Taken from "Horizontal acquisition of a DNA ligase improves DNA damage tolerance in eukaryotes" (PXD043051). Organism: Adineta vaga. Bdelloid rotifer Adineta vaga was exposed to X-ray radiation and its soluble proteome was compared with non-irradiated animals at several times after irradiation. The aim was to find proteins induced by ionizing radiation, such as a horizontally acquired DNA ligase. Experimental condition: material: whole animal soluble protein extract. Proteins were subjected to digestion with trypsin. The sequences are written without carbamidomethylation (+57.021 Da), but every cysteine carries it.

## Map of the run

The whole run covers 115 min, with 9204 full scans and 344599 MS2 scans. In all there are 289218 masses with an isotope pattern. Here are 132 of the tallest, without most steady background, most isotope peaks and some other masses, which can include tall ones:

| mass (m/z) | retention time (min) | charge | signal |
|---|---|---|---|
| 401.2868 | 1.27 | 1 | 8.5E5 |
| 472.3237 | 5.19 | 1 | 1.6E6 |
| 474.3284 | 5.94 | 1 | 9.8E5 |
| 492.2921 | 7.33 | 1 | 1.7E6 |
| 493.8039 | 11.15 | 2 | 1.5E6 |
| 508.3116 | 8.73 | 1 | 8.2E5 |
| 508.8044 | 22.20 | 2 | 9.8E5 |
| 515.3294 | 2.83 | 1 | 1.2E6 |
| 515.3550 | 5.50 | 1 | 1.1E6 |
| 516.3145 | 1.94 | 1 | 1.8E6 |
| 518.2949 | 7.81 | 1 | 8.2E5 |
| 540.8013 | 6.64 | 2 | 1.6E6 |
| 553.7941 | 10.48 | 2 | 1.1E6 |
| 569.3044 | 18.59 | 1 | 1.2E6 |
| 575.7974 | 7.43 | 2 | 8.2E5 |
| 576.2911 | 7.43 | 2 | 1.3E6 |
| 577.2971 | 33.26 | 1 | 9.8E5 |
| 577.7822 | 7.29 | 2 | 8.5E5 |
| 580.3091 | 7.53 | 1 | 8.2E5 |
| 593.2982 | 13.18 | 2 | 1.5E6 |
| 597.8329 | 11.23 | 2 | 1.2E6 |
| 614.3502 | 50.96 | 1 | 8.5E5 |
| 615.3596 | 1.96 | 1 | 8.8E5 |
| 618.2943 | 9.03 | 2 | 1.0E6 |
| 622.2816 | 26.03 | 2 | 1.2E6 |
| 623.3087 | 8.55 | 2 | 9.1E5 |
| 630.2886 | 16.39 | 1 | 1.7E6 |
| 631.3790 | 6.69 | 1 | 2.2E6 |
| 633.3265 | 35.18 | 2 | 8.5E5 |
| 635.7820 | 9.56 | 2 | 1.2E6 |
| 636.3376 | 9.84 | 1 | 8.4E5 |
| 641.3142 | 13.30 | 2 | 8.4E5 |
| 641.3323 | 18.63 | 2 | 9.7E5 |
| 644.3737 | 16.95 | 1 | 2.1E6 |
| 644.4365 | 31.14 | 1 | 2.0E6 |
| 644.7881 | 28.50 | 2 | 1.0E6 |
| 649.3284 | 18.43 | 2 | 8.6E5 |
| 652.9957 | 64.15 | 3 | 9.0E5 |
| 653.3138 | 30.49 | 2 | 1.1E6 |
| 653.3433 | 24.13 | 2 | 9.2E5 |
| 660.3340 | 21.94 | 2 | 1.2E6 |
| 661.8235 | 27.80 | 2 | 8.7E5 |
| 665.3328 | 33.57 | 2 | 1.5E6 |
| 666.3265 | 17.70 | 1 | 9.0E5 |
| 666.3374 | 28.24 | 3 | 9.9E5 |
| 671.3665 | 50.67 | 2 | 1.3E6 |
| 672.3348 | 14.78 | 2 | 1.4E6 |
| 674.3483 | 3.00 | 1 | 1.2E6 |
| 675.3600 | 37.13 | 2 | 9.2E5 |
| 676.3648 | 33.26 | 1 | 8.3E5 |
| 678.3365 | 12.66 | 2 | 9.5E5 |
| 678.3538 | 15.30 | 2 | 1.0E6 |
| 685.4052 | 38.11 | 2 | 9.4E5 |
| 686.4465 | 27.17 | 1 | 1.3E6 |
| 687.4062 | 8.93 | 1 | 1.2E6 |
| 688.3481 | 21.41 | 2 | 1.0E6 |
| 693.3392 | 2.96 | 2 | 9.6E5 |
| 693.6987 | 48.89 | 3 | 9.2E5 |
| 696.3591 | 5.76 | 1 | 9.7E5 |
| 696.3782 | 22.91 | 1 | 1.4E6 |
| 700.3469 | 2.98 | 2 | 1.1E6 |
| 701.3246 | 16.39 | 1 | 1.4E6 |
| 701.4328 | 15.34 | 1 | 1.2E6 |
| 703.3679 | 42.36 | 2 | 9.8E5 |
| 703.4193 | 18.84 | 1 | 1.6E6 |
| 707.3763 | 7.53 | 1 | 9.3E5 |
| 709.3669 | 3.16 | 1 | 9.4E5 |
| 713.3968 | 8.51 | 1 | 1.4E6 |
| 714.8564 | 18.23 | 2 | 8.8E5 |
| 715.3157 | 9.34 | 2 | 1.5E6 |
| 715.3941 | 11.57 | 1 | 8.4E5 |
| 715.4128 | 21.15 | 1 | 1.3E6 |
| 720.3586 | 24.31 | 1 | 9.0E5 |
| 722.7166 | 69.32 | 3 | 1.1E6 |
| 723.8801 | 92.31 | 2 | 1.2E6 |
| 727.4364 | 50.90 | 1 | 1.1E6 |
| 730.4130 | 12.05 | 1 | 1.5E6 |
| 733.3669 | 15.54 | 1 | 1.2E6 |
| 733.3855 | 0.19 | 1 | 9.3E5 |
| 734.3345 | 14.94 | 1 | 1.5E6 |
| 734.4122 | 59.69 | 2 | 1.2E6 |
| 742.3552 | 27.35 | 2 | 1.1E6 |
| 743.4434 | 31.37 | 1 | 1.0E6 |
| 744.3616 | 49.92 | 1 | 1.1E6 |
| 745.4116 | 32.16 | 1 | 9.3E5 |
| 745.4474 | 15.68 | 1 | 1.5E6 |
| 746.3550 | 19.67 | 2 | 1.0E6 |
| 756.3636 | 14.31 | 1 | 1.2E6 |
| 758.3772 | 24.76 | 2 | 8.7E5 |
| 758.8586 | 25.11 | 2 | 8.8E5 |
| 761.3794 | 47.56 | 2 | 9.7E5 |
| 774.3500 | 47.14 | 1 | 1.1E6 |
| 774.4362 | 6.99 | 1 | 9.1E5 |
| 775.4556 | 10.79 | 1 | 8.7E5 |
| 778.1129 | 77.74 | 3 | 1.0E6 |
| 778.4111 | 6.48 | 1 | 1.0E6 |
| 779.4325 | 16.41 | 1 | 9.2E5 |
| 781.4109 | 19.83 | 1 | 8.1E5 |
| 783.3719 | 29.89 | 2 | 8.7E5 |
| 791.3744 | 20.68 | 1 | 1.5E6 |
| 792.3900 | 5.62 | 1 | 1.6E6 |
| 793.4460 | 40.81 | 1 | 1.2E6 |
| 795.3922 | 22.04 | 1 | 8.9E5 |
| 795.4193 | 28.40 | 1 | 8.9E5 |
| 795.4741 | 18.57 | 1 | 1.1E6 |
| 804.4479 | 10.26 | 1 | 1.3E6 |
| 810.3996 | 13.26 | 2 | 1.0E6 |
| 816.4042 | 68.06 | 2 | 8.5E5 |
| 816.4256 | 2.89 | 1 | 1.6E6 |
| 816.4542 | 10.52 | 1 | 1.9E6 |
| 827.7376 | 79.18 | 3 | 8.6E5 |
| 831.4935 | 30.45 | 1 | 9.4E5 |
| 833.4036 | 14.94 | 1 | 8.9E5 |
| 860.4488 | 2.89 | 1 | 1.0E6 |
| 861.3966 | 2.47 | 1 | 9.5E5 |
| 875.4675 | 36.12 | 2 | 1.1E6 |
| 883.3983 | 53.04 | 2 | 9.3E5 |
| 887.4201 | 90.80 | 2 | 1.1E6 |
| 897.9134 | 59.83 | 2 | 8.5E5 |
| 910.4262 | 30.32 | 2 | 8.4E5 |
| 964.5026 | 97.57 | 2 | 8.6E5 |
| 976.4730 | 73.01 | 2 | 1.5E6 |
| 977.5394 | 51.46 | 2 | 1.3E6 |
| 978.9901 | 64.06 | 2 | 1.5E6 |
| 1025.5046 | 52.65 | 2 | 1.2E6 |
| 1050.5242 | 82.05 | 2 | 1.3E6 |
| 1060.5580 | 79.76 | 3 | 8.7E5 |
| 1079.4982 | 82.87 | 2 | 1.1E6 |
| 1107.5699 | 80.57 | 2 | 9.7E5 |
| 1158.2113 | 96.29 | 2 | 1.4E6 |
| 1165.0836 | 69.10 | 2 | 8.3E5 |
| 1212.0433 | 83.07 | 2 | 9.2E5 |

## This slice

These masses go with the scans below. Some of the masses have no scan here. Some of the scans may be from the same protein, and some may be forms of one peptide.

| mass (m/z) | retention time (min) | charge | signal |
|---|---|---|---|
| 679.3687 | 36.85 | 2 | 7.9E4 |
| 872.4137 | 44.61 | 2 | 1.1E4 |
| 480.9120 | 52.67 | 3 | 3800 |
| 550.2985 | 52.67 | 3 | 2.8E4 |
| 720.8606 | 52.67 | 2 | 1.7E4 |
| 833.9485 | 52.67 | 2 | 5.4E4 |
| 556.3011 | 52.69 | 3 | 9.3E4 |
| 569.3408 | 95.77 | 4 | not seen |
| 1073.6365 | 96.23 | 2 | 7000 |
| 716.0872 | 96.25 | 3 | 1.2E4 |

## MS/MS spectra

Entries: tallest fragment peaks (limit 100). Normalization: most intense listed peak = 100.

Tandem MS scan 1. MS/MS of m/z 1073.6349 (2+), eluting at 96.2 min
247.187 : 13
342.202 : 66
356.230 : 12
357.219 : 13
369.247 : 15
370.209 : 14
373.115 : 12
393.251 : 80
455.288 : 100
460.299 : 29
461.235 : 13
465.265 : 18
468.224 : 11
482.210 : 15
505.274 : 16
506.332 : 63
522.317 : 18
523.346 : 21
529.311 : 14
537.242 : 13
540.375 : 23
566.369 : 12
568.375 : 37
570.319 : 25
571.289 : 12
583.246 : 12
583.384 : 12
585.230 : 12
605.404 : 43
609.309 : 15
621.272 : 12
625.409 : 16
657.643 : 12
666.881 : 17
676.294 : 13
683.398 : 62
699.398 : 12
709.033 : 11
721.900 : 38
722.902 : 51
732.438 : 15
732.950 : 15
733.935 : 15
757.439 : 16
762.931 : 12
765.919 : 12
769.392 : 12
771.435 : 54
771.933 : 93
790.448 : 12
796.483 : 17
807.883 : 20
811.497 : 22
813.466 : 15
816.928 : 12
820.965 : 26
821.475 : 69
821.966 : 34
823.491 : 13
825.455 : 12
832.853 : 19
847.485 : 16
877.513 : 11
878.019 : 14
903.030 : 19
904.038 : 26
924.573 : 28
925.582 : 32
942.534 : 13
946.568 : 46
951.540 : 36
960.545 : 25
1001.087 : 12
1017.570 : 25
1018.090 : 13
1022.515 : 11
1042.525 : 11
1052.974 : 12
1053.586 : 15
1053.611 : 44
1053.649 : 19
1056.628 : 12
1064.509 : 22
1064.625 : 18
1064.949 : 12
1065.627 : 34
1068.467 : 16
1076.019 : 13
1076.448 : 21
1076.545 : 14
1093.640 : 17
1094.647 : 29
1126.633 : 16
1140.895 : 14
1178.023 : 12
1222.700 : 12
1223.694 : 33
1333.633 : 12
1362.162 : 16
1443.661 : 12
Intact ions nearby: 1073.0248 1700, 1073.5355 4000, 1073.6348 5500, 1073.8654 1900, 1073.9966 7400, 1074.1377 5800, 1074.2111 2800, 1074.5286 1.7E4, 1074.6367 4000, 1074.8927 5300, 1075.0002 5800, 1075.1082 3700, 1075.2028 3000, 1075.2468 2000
Shortlist:
1) LIDLLDKLEFNQVVIFVK, probability 0.65
2) LLDLLDKLEFNQVVIFVK, probability 0.35
Labelled peaks for the leading candidate: b3 at 342.202, y3 at 393.251, b4 at 455.288, y4 at 506.332, a5 at 540.375, b5 at 568.375, y5 at 605.404, b6 at 683.398, b12^2 at 721.900, y12^2 at 732.438, b13-NH3^2 at 762.931, b13^2 at 771.435, b13^2+i at 771.933, b7 at 811.497, b14^2 at 820.965, b15^2 at 877.513, b15^2+i at 878.019, y15^2 at 903.030, b8 at 924.573, b8+i at 925.582, b16-NH3^2 at 942.534, y8 at 946.568, y16-H2O^2 at 951.540, y16^2 at 960.545, b9 at 1053.611, prec-H2O^2 at 1064.625, y9 at 1093.640, y10 at 1222.700

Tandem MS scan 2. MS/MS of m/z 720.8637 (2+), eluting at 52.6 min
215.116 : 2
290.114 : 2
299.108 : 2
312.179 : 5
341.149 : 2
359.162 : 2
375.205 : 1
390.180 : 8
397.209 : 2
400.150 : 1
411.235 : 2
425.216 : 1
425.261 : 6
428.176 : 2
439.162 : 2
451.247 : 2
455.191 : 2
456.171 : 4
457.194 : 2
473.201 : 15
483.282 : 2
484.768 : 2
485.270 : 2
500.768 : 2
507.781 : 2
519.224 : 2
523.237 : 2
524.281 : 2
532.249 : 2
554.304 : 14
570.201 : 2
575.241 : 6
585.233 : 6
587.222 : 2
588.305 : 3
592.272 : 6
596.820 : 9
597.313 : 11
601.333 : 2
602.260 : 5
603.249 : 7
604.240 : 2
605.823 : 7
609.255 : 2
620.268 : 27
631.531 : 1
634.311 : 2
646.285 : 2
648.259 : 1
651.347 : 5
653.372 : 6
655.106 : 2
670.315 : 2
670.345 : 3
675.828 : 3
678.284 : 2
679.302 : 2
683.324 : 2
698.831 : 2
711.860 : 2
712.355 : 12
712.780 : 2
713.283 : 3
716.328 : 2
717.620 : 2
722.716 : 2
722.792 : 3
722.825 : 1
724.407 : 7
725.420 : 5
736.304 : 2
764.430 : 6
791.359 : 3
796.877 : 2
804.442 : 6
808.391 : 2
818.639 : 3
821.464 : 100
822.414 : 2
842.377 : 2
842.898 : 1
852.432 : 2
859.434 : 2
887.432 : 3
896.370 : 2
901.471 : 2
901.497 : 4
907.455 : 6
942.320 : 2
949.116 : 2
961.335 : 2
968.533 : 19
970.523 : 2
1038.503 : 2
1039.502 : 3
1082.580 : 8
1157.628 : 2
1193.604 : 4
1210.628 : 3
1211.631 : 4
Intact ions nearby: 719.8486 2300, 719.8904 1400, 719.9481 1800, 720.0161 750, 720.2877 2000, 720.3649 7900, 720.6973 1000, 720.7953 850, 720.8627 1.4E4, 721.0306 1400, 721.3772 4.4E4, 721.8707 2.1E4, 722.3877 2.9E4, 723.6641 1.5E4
Shortlist:
1) TEQNFPAVEIHR, probability 0.99
Labelled peaks: y2 at 312.179, b3-H2O at 341.149, b3 at 359.162, internal QNF at 390.180, internal PAVE at 397.209, y7^2 at 411.235, y3 at 425.261, b4-H2O at 455.191, b4-NH3 at 456.171, b4 at 473.201, y8^2 at 484.768, y8^2+i at 485.270, internal EQNF at 519.224, y4 at 554.304, a5 at 592.272, y10-H2O^2 at 596.820, y10-NH3^2 at 597.313, b5-H2O at 602.260, b5-NH3 at 603.249, y10^2 at 605.823, b5 at 620.268, y5 at 653.372, y11^2 at 670.345, prec-H2O^2 at 711.860, prec-NH3^2 at 712.355, y6 at 724.407, y7-NH3 at 804.442, y7 at 821.464, a8 at 859.434, b8 at 887.432, y8 at 968.533, y9 at 1082.580, y10-NH3 at 1193.604, y10 at 1210.628, y10+i at 1211.631

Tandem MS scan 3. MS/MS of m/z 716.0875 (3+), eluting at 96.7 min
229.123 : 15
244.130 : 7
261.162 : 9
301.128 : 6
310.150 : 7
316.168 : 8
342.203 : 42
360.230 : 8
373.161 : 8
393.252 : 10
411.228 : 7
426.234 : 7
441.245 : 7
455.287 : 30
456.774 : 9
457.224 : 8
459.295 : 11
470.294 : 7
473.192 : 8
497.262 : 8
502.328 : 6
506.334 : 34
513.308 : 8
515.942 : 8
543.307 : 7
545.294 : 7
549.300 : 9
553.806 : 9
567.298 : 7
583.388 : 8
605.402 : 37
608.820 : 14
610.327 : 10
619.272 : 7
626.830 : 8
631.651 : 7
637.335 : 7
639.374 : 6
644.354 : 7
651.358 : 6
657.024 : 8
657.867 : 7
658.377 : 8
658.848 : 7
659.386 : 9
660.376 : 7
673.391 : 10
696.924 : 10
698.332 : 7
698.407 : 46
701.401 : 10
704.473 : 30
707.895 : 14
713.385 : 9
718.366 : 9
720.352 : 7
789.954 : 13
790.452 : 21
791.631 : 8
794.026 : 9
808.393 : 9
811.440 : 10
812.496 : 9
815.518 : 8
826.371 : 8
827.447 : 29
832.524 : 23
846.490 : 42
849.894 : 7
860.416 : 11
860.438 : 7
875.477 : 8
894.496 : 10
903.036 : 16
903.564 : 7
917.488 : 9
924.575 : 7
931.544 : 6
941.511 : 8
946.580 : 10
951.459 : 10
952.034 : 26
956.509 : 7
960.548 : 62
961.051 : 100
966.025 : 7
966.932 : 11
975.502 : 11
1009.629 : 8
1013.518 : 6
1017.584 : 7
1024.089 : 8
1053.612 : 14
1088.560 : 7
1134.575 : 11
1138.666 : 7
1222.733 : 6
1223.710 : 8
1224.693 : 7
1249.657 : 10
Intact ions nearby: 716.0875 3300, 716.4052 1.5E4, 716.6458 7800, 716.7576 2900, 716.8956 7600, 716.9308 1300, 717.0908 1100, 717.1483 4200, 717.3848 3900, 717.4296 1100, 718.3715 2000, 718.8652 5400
Shortlist:
1) LIDLLDKLEFNQVVIFVK, probability 0.65
2) LLDLLDKLEFNQVVIFVK, probability 0.35
Labelled peaks for the leading candidate: b3 at 342.203, internal VIF at 360.230, y3 at 393.252, internal NQVV at 441.245, b4 at 455.287, internal VVIF at 459.295, internal LLDK at 470.294, y4 at 506.334, y5 at 605.402, b11^2 at 657.867, y11-H2O^2 at 659.386, y6 at 704.473, b12-NH3^2 at 713.385, y13^2 at 789.954, y13^2+i at 790.452, y7-NH3 at 815.518, y7 at 832.524, y14^2 at 846.490, y15^2 at 903.036, b8 at 924.575, y8 at 946.580, y16-NH3^2 at 952.034, y16^2 at 960.548, y16^2+i at 961.051, b9 at 1053.612

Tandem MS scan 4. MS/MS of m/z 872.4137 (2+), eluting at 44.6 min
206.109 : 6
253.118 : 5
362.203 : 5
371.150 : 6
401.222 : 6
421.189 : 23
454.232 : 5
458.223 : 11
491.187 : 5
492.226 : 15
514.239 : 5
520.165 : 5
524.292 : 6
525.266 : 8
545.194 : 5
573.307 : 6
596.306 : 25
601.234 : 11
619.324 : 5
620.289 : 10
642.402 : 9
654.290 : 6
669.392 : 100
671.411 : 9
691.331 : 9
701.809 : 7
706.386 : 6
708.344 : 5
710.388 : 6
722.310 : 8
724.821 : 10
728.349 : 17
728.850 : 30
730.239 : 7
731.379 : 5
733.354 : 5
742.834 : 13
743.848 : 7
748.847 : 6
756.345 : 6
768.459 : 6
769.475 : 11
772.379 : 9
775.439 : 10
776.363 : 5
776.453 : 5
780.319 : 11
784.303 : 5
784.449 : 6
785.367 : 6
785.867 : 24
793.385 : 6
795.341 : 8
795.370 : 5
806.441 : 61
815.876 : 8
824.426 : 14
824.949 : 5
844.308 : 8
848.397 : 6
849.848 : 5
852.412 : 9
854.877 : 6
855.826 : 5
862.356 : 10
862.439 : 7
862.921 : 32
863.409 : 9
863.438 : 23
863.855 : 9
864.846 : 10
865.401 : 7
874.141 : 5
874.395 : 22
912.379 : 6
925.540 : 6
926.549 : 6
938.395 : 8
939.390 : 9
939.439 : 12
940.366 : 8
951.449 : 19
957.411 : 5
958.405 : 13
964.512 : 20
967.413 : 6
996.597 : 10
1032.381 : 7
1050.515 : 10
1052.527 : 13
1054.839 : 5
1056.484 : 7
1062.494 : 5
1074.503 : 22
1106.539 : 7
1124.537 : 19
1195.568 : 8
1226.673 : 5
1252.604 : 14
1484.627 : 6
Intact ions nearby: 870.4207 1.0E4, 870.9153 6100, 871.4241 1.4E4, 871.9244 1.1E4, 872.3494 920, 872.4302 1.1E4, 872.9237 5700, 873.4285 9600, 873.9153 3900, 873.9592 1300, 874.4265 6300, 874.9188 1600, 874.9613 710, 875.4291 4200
Shortlist:
1) IFCAQCGTPLAYQSK, probability 0.99
Labelled peaks: y3 at 362.203, b3 at 421.189, b4 at 492.226, internal CAQC at 520.165, y4 at 525.266, internal PLAYQ at 573.307, y5 at 596.306, b5 at 620.289, b6 at 780.319, y7 at 806.441, y14^2 at 815.876, prec-H2O^2 at 863.409, b8 at 938.395, b8+i at 939.390, y9 at 964.512, y10-H2O at 1106.539, y10 at 1124.537, y11 at 1252.604

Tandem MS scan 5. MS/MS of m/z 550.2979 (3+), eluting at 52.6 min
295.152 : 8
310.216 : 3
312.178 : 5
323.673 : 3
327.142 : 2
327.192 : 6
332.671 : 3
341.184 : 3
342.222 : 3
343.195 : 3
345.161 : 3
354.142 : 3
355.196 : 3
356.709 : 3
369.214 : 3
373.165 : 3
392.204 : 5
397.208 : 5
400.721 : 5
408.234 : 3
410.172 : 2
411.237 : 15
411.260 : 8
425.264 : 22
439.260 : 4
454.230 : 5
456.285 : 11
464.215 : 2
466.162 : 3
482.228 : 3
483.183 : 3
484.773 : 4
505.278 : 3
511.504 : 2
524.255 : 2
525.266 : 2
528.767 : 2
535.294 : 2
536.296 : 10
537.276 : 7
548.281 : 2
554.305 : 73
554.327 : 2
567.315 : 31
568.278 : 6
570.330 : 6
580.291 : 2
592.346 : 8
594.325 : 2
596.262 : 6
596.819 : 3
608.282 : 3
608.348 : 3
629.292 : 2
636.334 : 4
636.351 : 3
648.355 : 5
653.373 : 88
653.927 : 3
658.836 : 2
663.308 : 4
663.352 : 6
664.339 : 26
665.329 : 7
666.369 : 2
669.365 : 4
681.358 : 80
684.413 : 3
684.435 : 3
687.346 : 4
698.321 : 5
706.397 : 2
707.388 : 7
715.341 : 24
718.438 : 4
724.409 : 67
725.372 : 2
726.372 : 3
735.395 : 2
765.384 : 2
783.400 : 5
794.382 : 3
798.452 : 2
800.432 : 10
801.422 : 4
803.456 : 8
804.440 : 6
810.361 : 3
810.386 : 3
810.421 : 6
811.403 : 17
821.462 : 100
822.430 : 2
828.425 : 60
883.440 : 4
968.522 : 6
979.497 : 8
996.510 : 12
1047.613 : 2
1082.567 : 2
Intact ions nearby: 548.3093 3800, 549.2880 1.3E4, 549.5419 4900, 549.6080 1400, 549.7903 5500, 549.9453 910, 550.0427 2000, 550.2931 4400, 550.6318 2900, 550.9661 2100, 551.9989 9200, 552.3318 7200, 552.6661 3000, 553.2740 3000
Relative to scan 2, this peptide measures about 208.16 Da heavier. The two peak together, so the shorter may have broken off the longer in the ion source. Shared peaks include scan 2's y4, y5, y6, y7, y7^2, y8, y8^2 and y9. Moved by the same mass: scan 2's b3 to 567.315 (b5 here), b4 to 681.358 (b6 here), b5 to 828.425 (b7 here).
Shortlist:
1) LLT[-18.0106]EQNFPAVEIHR, probability 0.55
2) LLTE[-18.0106]QNFPAVEIHR, probability 0.25
Labelled peaks for the leading candidate: y2-NH3 at 295.152, b3 at 310.216, y2 at 312.178, y5^2 at 327.192, internal PAVE at 397.208, y3-NH3 at 408.234, y7^2 at 411.237, a4 at 411.260, y3 at 425.264, b4 at 439.260, internal LT[-18.0106]EQ at 454.230, y8^2 at 484.773, y4-H2O at 536.296, y4-NH3 at 537.276, y4 at 554.305, b5 at 567.315, y10-H2O^2 at 596.819, y5-NH3 at 636.351, y5 at 653.373, b6-H2O at 663.352, b6-NH3 at 664.339, b6 at 681.358, y6-H2O at 706.397, y6-NH3 at 707.388, y6 at 724.409, a7 at 800.432, y7-H2O at 803.456, y7-NH3 at 804.440, b7-H2O at 810.421, b7-NH3 at 811.403, y7 at 821.462, b7 at 828.425, y8 at 968.522, b9-NH3 at 979.497, b9 at 996.510, y9 at 1082.567

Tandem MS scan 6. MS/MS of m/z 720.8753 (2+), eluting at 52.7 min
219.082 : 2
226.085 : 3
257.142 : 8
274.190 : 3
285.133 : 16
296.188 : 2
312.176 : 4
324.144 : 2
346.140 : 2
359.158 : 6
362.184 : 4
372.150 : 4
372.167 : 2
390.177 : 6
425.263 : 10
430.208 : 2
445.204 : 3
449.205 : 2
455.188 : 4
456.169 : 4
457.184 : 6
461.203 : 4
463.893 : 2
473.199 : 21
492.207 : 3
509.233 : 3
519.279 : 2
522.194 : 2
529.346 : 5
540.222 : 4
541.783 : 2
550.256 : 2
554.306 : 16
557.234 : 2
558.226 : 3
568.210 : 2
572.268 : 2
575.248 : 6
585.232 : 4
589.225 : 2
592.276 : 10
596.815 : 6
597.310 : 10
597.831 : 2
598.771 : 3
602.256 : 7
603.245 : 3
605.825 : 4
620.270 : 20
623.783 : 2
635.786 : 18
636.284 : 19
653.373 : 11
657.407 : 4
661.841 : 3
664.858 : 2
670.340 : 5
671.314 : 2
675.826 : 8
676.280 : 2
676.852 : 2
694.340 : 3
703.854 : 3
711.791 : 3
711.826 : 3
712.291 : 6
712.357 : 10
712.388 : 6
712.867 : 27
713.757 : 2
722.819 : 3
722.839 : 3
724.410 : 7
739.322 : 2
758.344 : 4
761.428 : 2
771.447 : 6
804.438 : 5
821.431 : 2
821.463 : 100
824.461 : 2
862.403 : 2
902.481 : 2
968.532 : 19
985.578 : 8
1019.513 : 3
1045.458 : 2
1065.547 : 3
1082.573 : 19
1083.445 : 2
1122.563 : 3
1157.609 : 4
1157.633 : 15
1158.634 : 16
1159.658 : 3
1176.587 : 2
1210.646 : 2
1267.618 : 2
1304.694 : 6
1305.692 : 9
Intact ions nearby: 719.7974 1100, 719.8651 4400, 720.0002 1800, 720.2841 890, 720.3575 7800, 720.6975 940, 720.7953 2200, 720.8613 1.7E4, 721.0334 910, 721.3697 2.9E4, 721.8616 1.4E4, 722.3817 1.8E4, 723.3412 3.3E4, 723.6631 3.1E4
Same precursor as scan 2 and at about the same time. Shared peaks include scan 2's y5, y6, y7, y8, y9, y10, y10^2 and y11^2.
Shortlist:
1) TEQNFPAVEIHR, probability 0.90
Labelled peaks: y2 at 312.176, b3 at 359.158, internal EQN at 372.150, internal QNF at 390.177, y3 at 425.263, internal NFPA at 430.208, a4 at 445.204, b4-H2O at 455.188, b4-NH3 at 456.169, b4 at 473.199, y9^2 at 541.783, y4 at 554.306, a5 at 592.276, y10-H2O^2 at 596.815, y10-NH3^2 at 597.310, b5-H2O at 602.256, b5-NH3 at 603.245, y10^2 at 605.825, b5 at 620.270, y5 at 653.373, y11^2 at 670.340, prec-NH3^2 at 712.357, y6 at 724.410, y7-NH3 at 804.438, y7 at 821.463, y8 at 968.532, y9-NH3 at 1065.547, y9 at 1082.573, y10 at 1210.646

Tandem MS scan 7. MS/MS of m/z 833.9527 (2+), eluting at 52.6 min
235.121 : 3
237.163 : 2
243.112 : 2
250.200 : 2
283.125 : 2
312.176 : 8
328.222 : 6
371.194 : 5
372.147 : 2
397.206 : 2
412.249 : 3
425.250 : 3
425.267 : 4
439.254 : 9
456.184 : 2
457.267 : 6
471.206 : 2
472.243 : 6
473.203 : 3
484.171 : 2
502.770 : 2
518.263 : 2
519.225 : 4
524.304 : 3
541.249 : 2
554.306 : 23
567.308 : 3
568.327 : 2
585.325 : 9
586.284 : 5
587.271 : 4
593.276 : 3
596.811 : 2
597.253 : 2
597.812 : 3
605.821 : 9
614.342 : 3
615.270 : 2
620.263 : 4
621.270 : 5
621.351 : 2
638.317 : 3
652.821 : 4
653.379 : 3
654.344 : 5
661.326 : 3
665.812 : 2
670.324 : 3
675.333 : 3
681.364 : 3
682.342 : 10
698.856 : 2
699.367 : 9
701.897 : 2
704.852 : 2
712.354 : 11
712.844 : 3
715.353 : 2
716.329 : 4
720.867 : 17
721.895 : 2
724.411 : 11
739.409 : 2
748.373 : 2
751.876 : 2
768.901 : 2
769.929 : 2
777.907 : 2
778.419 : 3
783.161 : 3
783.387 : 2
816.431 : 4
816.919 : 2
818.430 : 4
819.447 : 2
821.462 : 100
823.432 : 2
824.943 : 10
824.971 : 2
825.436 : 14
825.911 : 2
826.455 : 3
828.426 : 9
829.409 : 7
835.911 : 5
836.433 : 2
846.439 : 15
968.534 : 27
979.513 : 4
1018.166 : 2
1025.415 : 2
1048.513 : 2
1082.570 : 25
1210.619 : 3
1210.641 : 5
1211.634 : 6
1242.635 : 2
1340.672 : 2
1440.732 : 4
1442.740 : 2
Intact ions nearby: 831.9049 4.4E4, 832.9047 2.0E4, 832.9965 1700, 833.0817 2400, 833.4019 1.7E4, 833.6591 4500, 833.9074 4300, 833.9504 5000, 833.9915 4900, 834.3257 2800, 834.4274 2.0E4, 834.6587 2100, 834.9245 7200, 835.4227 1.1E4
Against scan 6, the neutral mass is about 226.15 Da heavier. The two peak together, so the shorter may have broken off the longer in the ion source. The peaks in common include that scan's y4, y5, y6, y7, y8, y9, y10 and y10^2. Shifted by that mass: scan 6's b3 to 585.325 (b5 here), b4 to 699.367 (b6 here), b5 to 846.439 (b7 here).
Shortlist:
1) LLTEQNFPAVEIHR, probability 0.99
Labelled peaks: y2 at 312.176, b3 at 328.222, internal PAVE at 397.206, y3 at 425.267, b4-H2O at 439.254, b4 at 457.267, internal LTEQ at 472.243, internal TEQN at 473.203, internal EQNF at 519.225, y4 at 554.306, b5-H2O at 567.308, b5 at 585.325, y10-H2O^2 at 596.811, y10^2 at 605.821, y5 at 653.379, y11-H2O^2 at 661.326, b6-H2O at 681.364, b6-NH3 at 682.342, b6 at 699.367, y12-NH3^2 at 712.354, y12^2 at 720.867, y6 at 724.411, y13-NH3^2 at 768.901, y7 at 821.462, prec-H2O^2 at 824.943, prec-NH3^2 at 825.436, b7-H2O at 828.426, b7-NH3 at 829.409, b7 at 846.439, y8 at 968.534, y9 at 1082.570, y10 at 1210.641, b11 at 1242.635, y12 at 1440.732

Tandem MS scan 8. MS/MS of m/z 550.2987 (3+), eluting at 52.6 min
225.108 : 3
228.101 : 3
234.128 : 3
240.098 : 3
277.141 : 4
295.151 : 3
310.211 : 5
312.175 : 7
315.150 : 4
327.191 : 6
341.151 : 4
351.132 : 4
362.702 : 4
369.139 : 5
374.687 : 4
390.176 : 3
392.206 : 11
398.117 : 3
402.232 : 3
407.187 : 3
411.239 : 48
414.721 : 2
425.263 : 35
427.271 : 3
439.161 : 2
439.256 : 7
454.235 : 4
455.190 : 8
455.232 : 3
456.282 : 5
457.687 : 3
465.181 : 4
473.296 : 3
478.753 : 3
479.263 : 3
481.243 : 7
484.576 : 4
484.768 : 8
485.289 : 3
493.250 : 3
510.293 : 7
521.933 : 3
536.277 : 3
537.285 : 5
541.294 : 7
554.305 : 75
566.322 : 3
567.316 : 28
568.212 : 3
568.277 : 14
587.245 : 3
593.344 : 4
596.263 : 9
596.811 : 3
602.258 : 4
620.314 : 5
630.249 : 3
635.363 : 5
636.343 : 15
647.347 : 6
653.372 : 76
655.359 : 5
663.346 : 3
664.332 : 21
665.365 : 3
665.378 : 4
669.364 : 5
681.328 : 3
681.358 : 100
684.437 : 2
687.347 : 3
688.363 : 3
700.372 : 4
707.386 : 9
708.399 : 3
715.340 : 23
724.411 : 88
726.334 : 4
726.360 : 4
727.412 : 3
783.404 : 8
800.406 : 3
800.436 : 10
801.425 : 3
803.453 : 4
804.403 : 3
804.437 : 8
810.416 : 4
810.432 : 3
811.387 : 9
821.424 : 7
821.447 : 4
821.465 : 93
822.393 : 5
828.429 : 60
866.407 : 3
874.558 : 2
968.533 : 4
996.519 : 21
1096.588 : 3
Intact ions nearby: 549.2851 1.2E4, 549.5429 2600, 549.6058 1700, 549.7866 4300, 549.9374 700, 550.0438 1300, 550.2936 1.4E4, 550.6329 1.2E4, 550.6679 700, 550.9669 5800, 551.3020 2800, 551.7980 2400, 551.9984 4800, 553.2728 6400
Compared with scan 7, the neutral mass is about 18.02 Da lighter. The peaks in common include that scan's y2, y3, y4, y5, y6, y7 and y8. Shifted by that mass: scan 7's b3 to 310.211, b4 to 439.256, b5 to 567.316, b6 to 681.358, b7 to 828.429.
Shortlist:
1) LLT[-18.0106]EQNFPAVEIHR, probability 0.55
2) LLTE[-18.0106]QNFPAVEIHR, probability 0.25
Labelled peaks for the leading candidate: y2-NH3 at 295.151, b3 at 310.211, y2 at 312.175, y5^2 at 327.191, internal QNF at 390.176, y7-H2O^2 at 402.232, y7^2 at 411.239, y3 at 425.263, b4 at 439.256, internal T[-18.0106]EQN at 455.190, internal VEIH at 479.263, y8^2 at 484.768, internal PAVEI at 510.293, y4-NH3 at 537.285, y4 at 554.305, b5 at 567.316, y10-H2O^2 at 596.811, y5-H2O at 635.363, y5-NH3 at 636.343, y5 at 653.372, b6-H2O at 663.346, b6-NH3 at 664.332, b6 at 681.358, y6-NH3 at 707.386, y6 at 724.411, a7 at 800.436, y7-H2O at 803.453, y7-NH3 at 804.437, b7-H2O at 810.416, y7 at 821.465, b7 at 828.429, y8 at 968.533, b9 at 996.519

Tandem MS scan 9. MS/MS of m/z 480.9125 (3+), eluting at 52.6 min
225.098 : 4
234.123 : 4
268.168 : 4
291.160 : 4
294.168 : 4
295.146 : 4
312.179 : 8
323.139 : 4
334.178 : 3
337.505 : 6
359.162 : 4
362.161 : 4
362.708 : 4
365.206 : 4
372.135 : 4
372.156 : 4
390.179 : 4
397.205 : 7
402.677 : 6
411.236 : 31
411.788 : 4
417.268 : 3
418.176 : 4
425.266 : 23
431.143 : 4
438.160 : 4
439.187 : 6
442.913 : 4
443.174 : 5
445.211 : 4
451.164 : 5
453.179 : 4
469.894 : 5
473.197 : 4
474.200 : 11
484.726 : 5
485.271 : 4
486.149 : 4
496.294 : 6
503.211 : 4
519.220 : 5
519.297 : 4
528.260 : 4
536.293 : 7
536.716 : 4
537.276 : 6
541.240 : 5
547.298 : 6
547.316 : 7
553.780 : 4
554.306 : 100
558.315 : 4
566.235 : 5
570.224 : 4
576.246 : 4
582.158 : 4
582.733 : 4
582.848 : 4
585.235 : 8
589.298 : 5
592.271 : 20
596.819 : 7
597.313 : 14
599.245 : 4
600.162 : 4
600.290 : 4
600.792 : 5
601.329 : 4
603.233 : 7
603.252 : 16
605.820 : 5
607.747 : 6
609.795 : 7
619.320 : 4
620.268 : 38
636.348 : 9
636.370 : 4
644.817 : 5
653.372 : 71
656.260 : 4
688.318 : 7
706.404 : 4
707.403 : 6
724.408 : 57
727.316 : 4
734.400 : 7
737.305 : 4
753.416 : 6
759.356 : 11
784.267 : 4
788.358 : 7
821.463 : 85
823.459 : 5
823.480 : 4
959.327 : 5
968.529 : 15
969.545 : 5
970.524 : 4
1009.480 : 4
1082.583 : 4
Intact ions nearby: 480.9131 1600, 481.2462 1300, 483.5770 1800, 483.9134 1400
Same neutral mass as scan 2, at another charge and at about the same time. Recurring here: that scan's y4, y5, y6, y7, y7^2, y8, y9 and y10^2.
Shortlist:
1) TEQNFPAVEIHR, probability 0.99
Labelled peaks: y2-H2O at 294.168, y2-NH3 at 295.146, y2 at 312.179, b3 at 359.162, y6^2 at 362.708, internal QNF at 390.179, y7^2 at 411.236, y3 at 425.266, b4 at 473.197, internal EQNF at 519.220, y4-H2O at 536.293, y4-NH3 at 537.276, y4 at 554.306, a5 at 592.271, y10-H2O^2 at 596.819, y10-NH3^2 at 597.313, b5-NH3 at 603.233, y10^2 at 605.820, b5 at 620.268, y5-NH3 at 636.348, y5 at 653.372, y6-H2O at 706.404, y6 at 724.408, b7 at 788.358, y7 at 821.463, y8 at 968.529, y9 at 1082.583

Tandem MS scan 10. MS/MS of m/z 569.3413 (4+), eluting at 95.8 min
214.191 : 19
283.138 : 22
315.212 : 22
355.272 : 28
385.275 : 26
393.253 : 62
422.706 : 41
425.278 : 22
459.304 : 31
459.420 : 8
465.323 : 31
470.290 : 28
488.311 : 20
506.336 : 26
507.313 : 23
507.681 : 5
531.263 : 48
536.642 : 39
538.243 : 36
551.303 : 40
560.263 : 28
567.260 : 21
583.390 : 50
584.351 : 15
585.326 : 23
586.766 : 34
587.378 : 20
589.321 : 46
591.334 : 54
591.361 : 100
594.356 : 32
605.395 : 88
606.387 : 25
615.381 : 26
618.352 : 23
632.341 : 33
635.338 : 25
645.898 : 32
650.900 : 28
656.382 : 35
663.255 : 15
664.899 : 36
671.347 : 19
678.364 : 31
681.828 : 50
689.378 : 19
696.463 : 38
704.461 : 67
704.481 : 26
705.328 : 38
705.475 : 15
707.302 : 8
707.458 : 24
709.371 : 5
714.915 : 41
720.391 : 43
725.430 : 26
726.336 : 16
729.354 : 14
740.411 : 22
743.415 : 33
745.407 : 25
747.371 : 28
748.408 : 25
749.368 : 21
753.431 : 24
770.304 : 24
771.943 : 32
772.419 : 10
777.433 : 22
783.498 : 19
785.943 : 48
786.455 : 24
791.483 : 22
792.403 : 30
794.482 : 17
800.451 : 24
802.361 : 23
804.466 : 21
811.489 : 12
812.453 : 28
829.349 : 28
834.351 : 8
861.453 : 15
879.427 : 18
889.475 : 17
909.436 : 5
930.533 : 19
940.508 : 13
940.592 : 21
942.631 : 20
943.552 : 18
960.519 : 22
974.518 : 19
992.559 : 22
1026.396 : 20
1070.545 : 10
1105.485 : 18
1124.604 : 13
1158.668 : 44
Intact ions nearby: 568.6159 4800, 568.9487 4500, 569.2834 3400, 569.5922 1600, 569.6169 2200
Shortlist:
1) KLIDLLDKLEFNQVVIFVK, probability 0.99
Labelled peaks: a2 at 214.191, b3 at 355.272, y3 at 393.253, b4 at 470.290, y4 at 506.336, b5 at 583.390, b10^2 at 591.361, y5 at 605.395, b11-NH3^2 at 656.382, b11^2 at 664.899, b6 at 696.463, y6 at 704.461, b13-NH3^2 at 777.433, a7 at 783.498, b13^2 at 785.943, b7 at 811.489

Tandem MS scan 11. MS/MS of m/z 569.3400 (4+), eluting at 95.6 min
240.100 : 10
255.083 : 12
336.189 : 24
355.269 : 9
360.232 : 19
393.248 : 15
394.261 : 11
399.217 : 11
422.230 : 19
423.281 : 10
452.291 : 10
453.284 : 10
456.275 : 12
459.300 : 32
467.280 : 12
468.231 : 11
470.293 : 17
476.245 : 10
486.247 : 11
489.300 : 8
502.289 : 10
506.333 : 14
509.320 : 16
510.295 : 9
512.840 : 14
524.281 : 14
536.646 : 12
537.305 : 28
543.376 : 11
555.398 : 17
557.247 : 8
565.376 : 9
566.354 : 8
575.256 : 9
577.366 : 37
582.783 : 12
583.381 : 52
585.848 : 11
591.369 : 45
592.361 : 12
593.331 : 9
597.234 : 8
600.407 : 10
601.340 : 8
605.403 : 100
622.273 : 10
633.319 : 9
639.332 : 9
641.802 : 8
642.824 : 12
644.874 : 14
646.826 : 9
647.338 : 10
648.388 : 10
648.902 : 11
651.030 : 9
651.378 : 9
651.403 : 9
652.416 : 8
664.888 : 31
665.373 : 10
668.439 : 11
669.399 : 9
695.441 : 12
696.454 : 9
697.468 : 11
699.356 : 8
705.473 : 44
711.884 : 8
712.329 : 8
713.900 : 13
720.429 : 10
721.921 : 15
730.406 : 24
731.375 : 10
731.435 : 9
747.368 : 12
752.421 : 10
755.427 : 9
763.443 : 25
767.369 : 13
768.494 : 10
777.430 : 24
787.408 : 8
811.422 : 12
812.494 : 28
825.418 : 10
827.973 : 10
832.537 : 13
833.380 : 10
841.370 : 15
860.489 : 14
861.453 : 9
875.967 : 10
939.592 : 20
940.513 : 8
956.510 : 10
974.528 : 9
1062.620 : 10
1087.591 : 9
The same precursor as scan 10 and at about the same time. Recurring here: scan 10's b4, b5, b6, b10^2, b11^2, y3, y4 and y5.
Shortlist:
1) KLIDLLDKLEFNQVVIFVK, probability 0.99
Labelled peaks: b3 at 355.269, y3 at 393.248, b4-H2O at 452.291, b4 at 470.293, y4-NH3 at 489.300, y4 at 506.333, b5-H2O at 565.376, b5-NH3 at 566.354, b5 at 583.381, b10^2 at 591.369, y5 at 605.403, b11^2 at 664.888, b6 at 696.454, b12^2 at 721.921, b13-NH3^2 at 777.430, y7 at 832.537, b8 at 939.592

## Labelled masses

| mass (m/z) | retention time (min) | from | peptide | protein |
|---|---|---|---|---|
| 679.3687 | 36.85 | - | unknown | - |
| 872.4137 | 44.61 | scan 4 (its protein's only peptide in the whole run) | IFCAQCGTPLAYQSK | CENP-V/GFA domain-containing protein (A0A814IRR0) (rests on one peptide) |
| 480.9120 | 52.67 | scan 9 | TEQNFPAVEIHR | RNA helicase (A0A814PXX2) |
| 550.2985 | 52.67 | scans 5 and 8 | LLT[-18.0106]EQNFPAVEIHR (uncertain) | RNA helicase (A0A814PXX2), if the peptide is right |
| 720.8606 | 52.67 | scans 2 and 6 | TEQNFPAVEIHR | RNA helicase (A0A814PXX2) |
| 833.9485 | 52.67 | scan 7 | LLTEQNFPAVEIHR | RNA helicase (A0A814PXX2) |
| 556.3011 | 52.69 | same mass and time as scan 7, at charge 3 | LLTEQNFPAVEIHR | RNA helicase (A0A814PXX2) |
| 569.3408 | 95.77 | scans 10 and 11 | KLIDLLDKLEFNQVVIFVK | RNA helicase (A0A814PXX2) |
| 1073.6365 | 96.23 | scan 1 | LIDLLDKLEFNQVVIFVK (I or L uncertain) | RNA helicase (A0A814PXX2) |
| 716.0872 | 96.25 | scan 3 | LIDLLDKLEFNQVVIFVK (I or L uncertain) | RNA helicase (A0A814PXX2) |

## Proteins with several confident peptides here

- Scans 1, 2, 3, 6, 7, 9, 10 and 11: 4 peptides of RNA helicase (EDS130_LOCUS20557, A0A814PXX2, Adineta ricciae). These scans cover residues 290-308 and 319-332 of its 440 residues. Scans 5 and 8 may belong here too.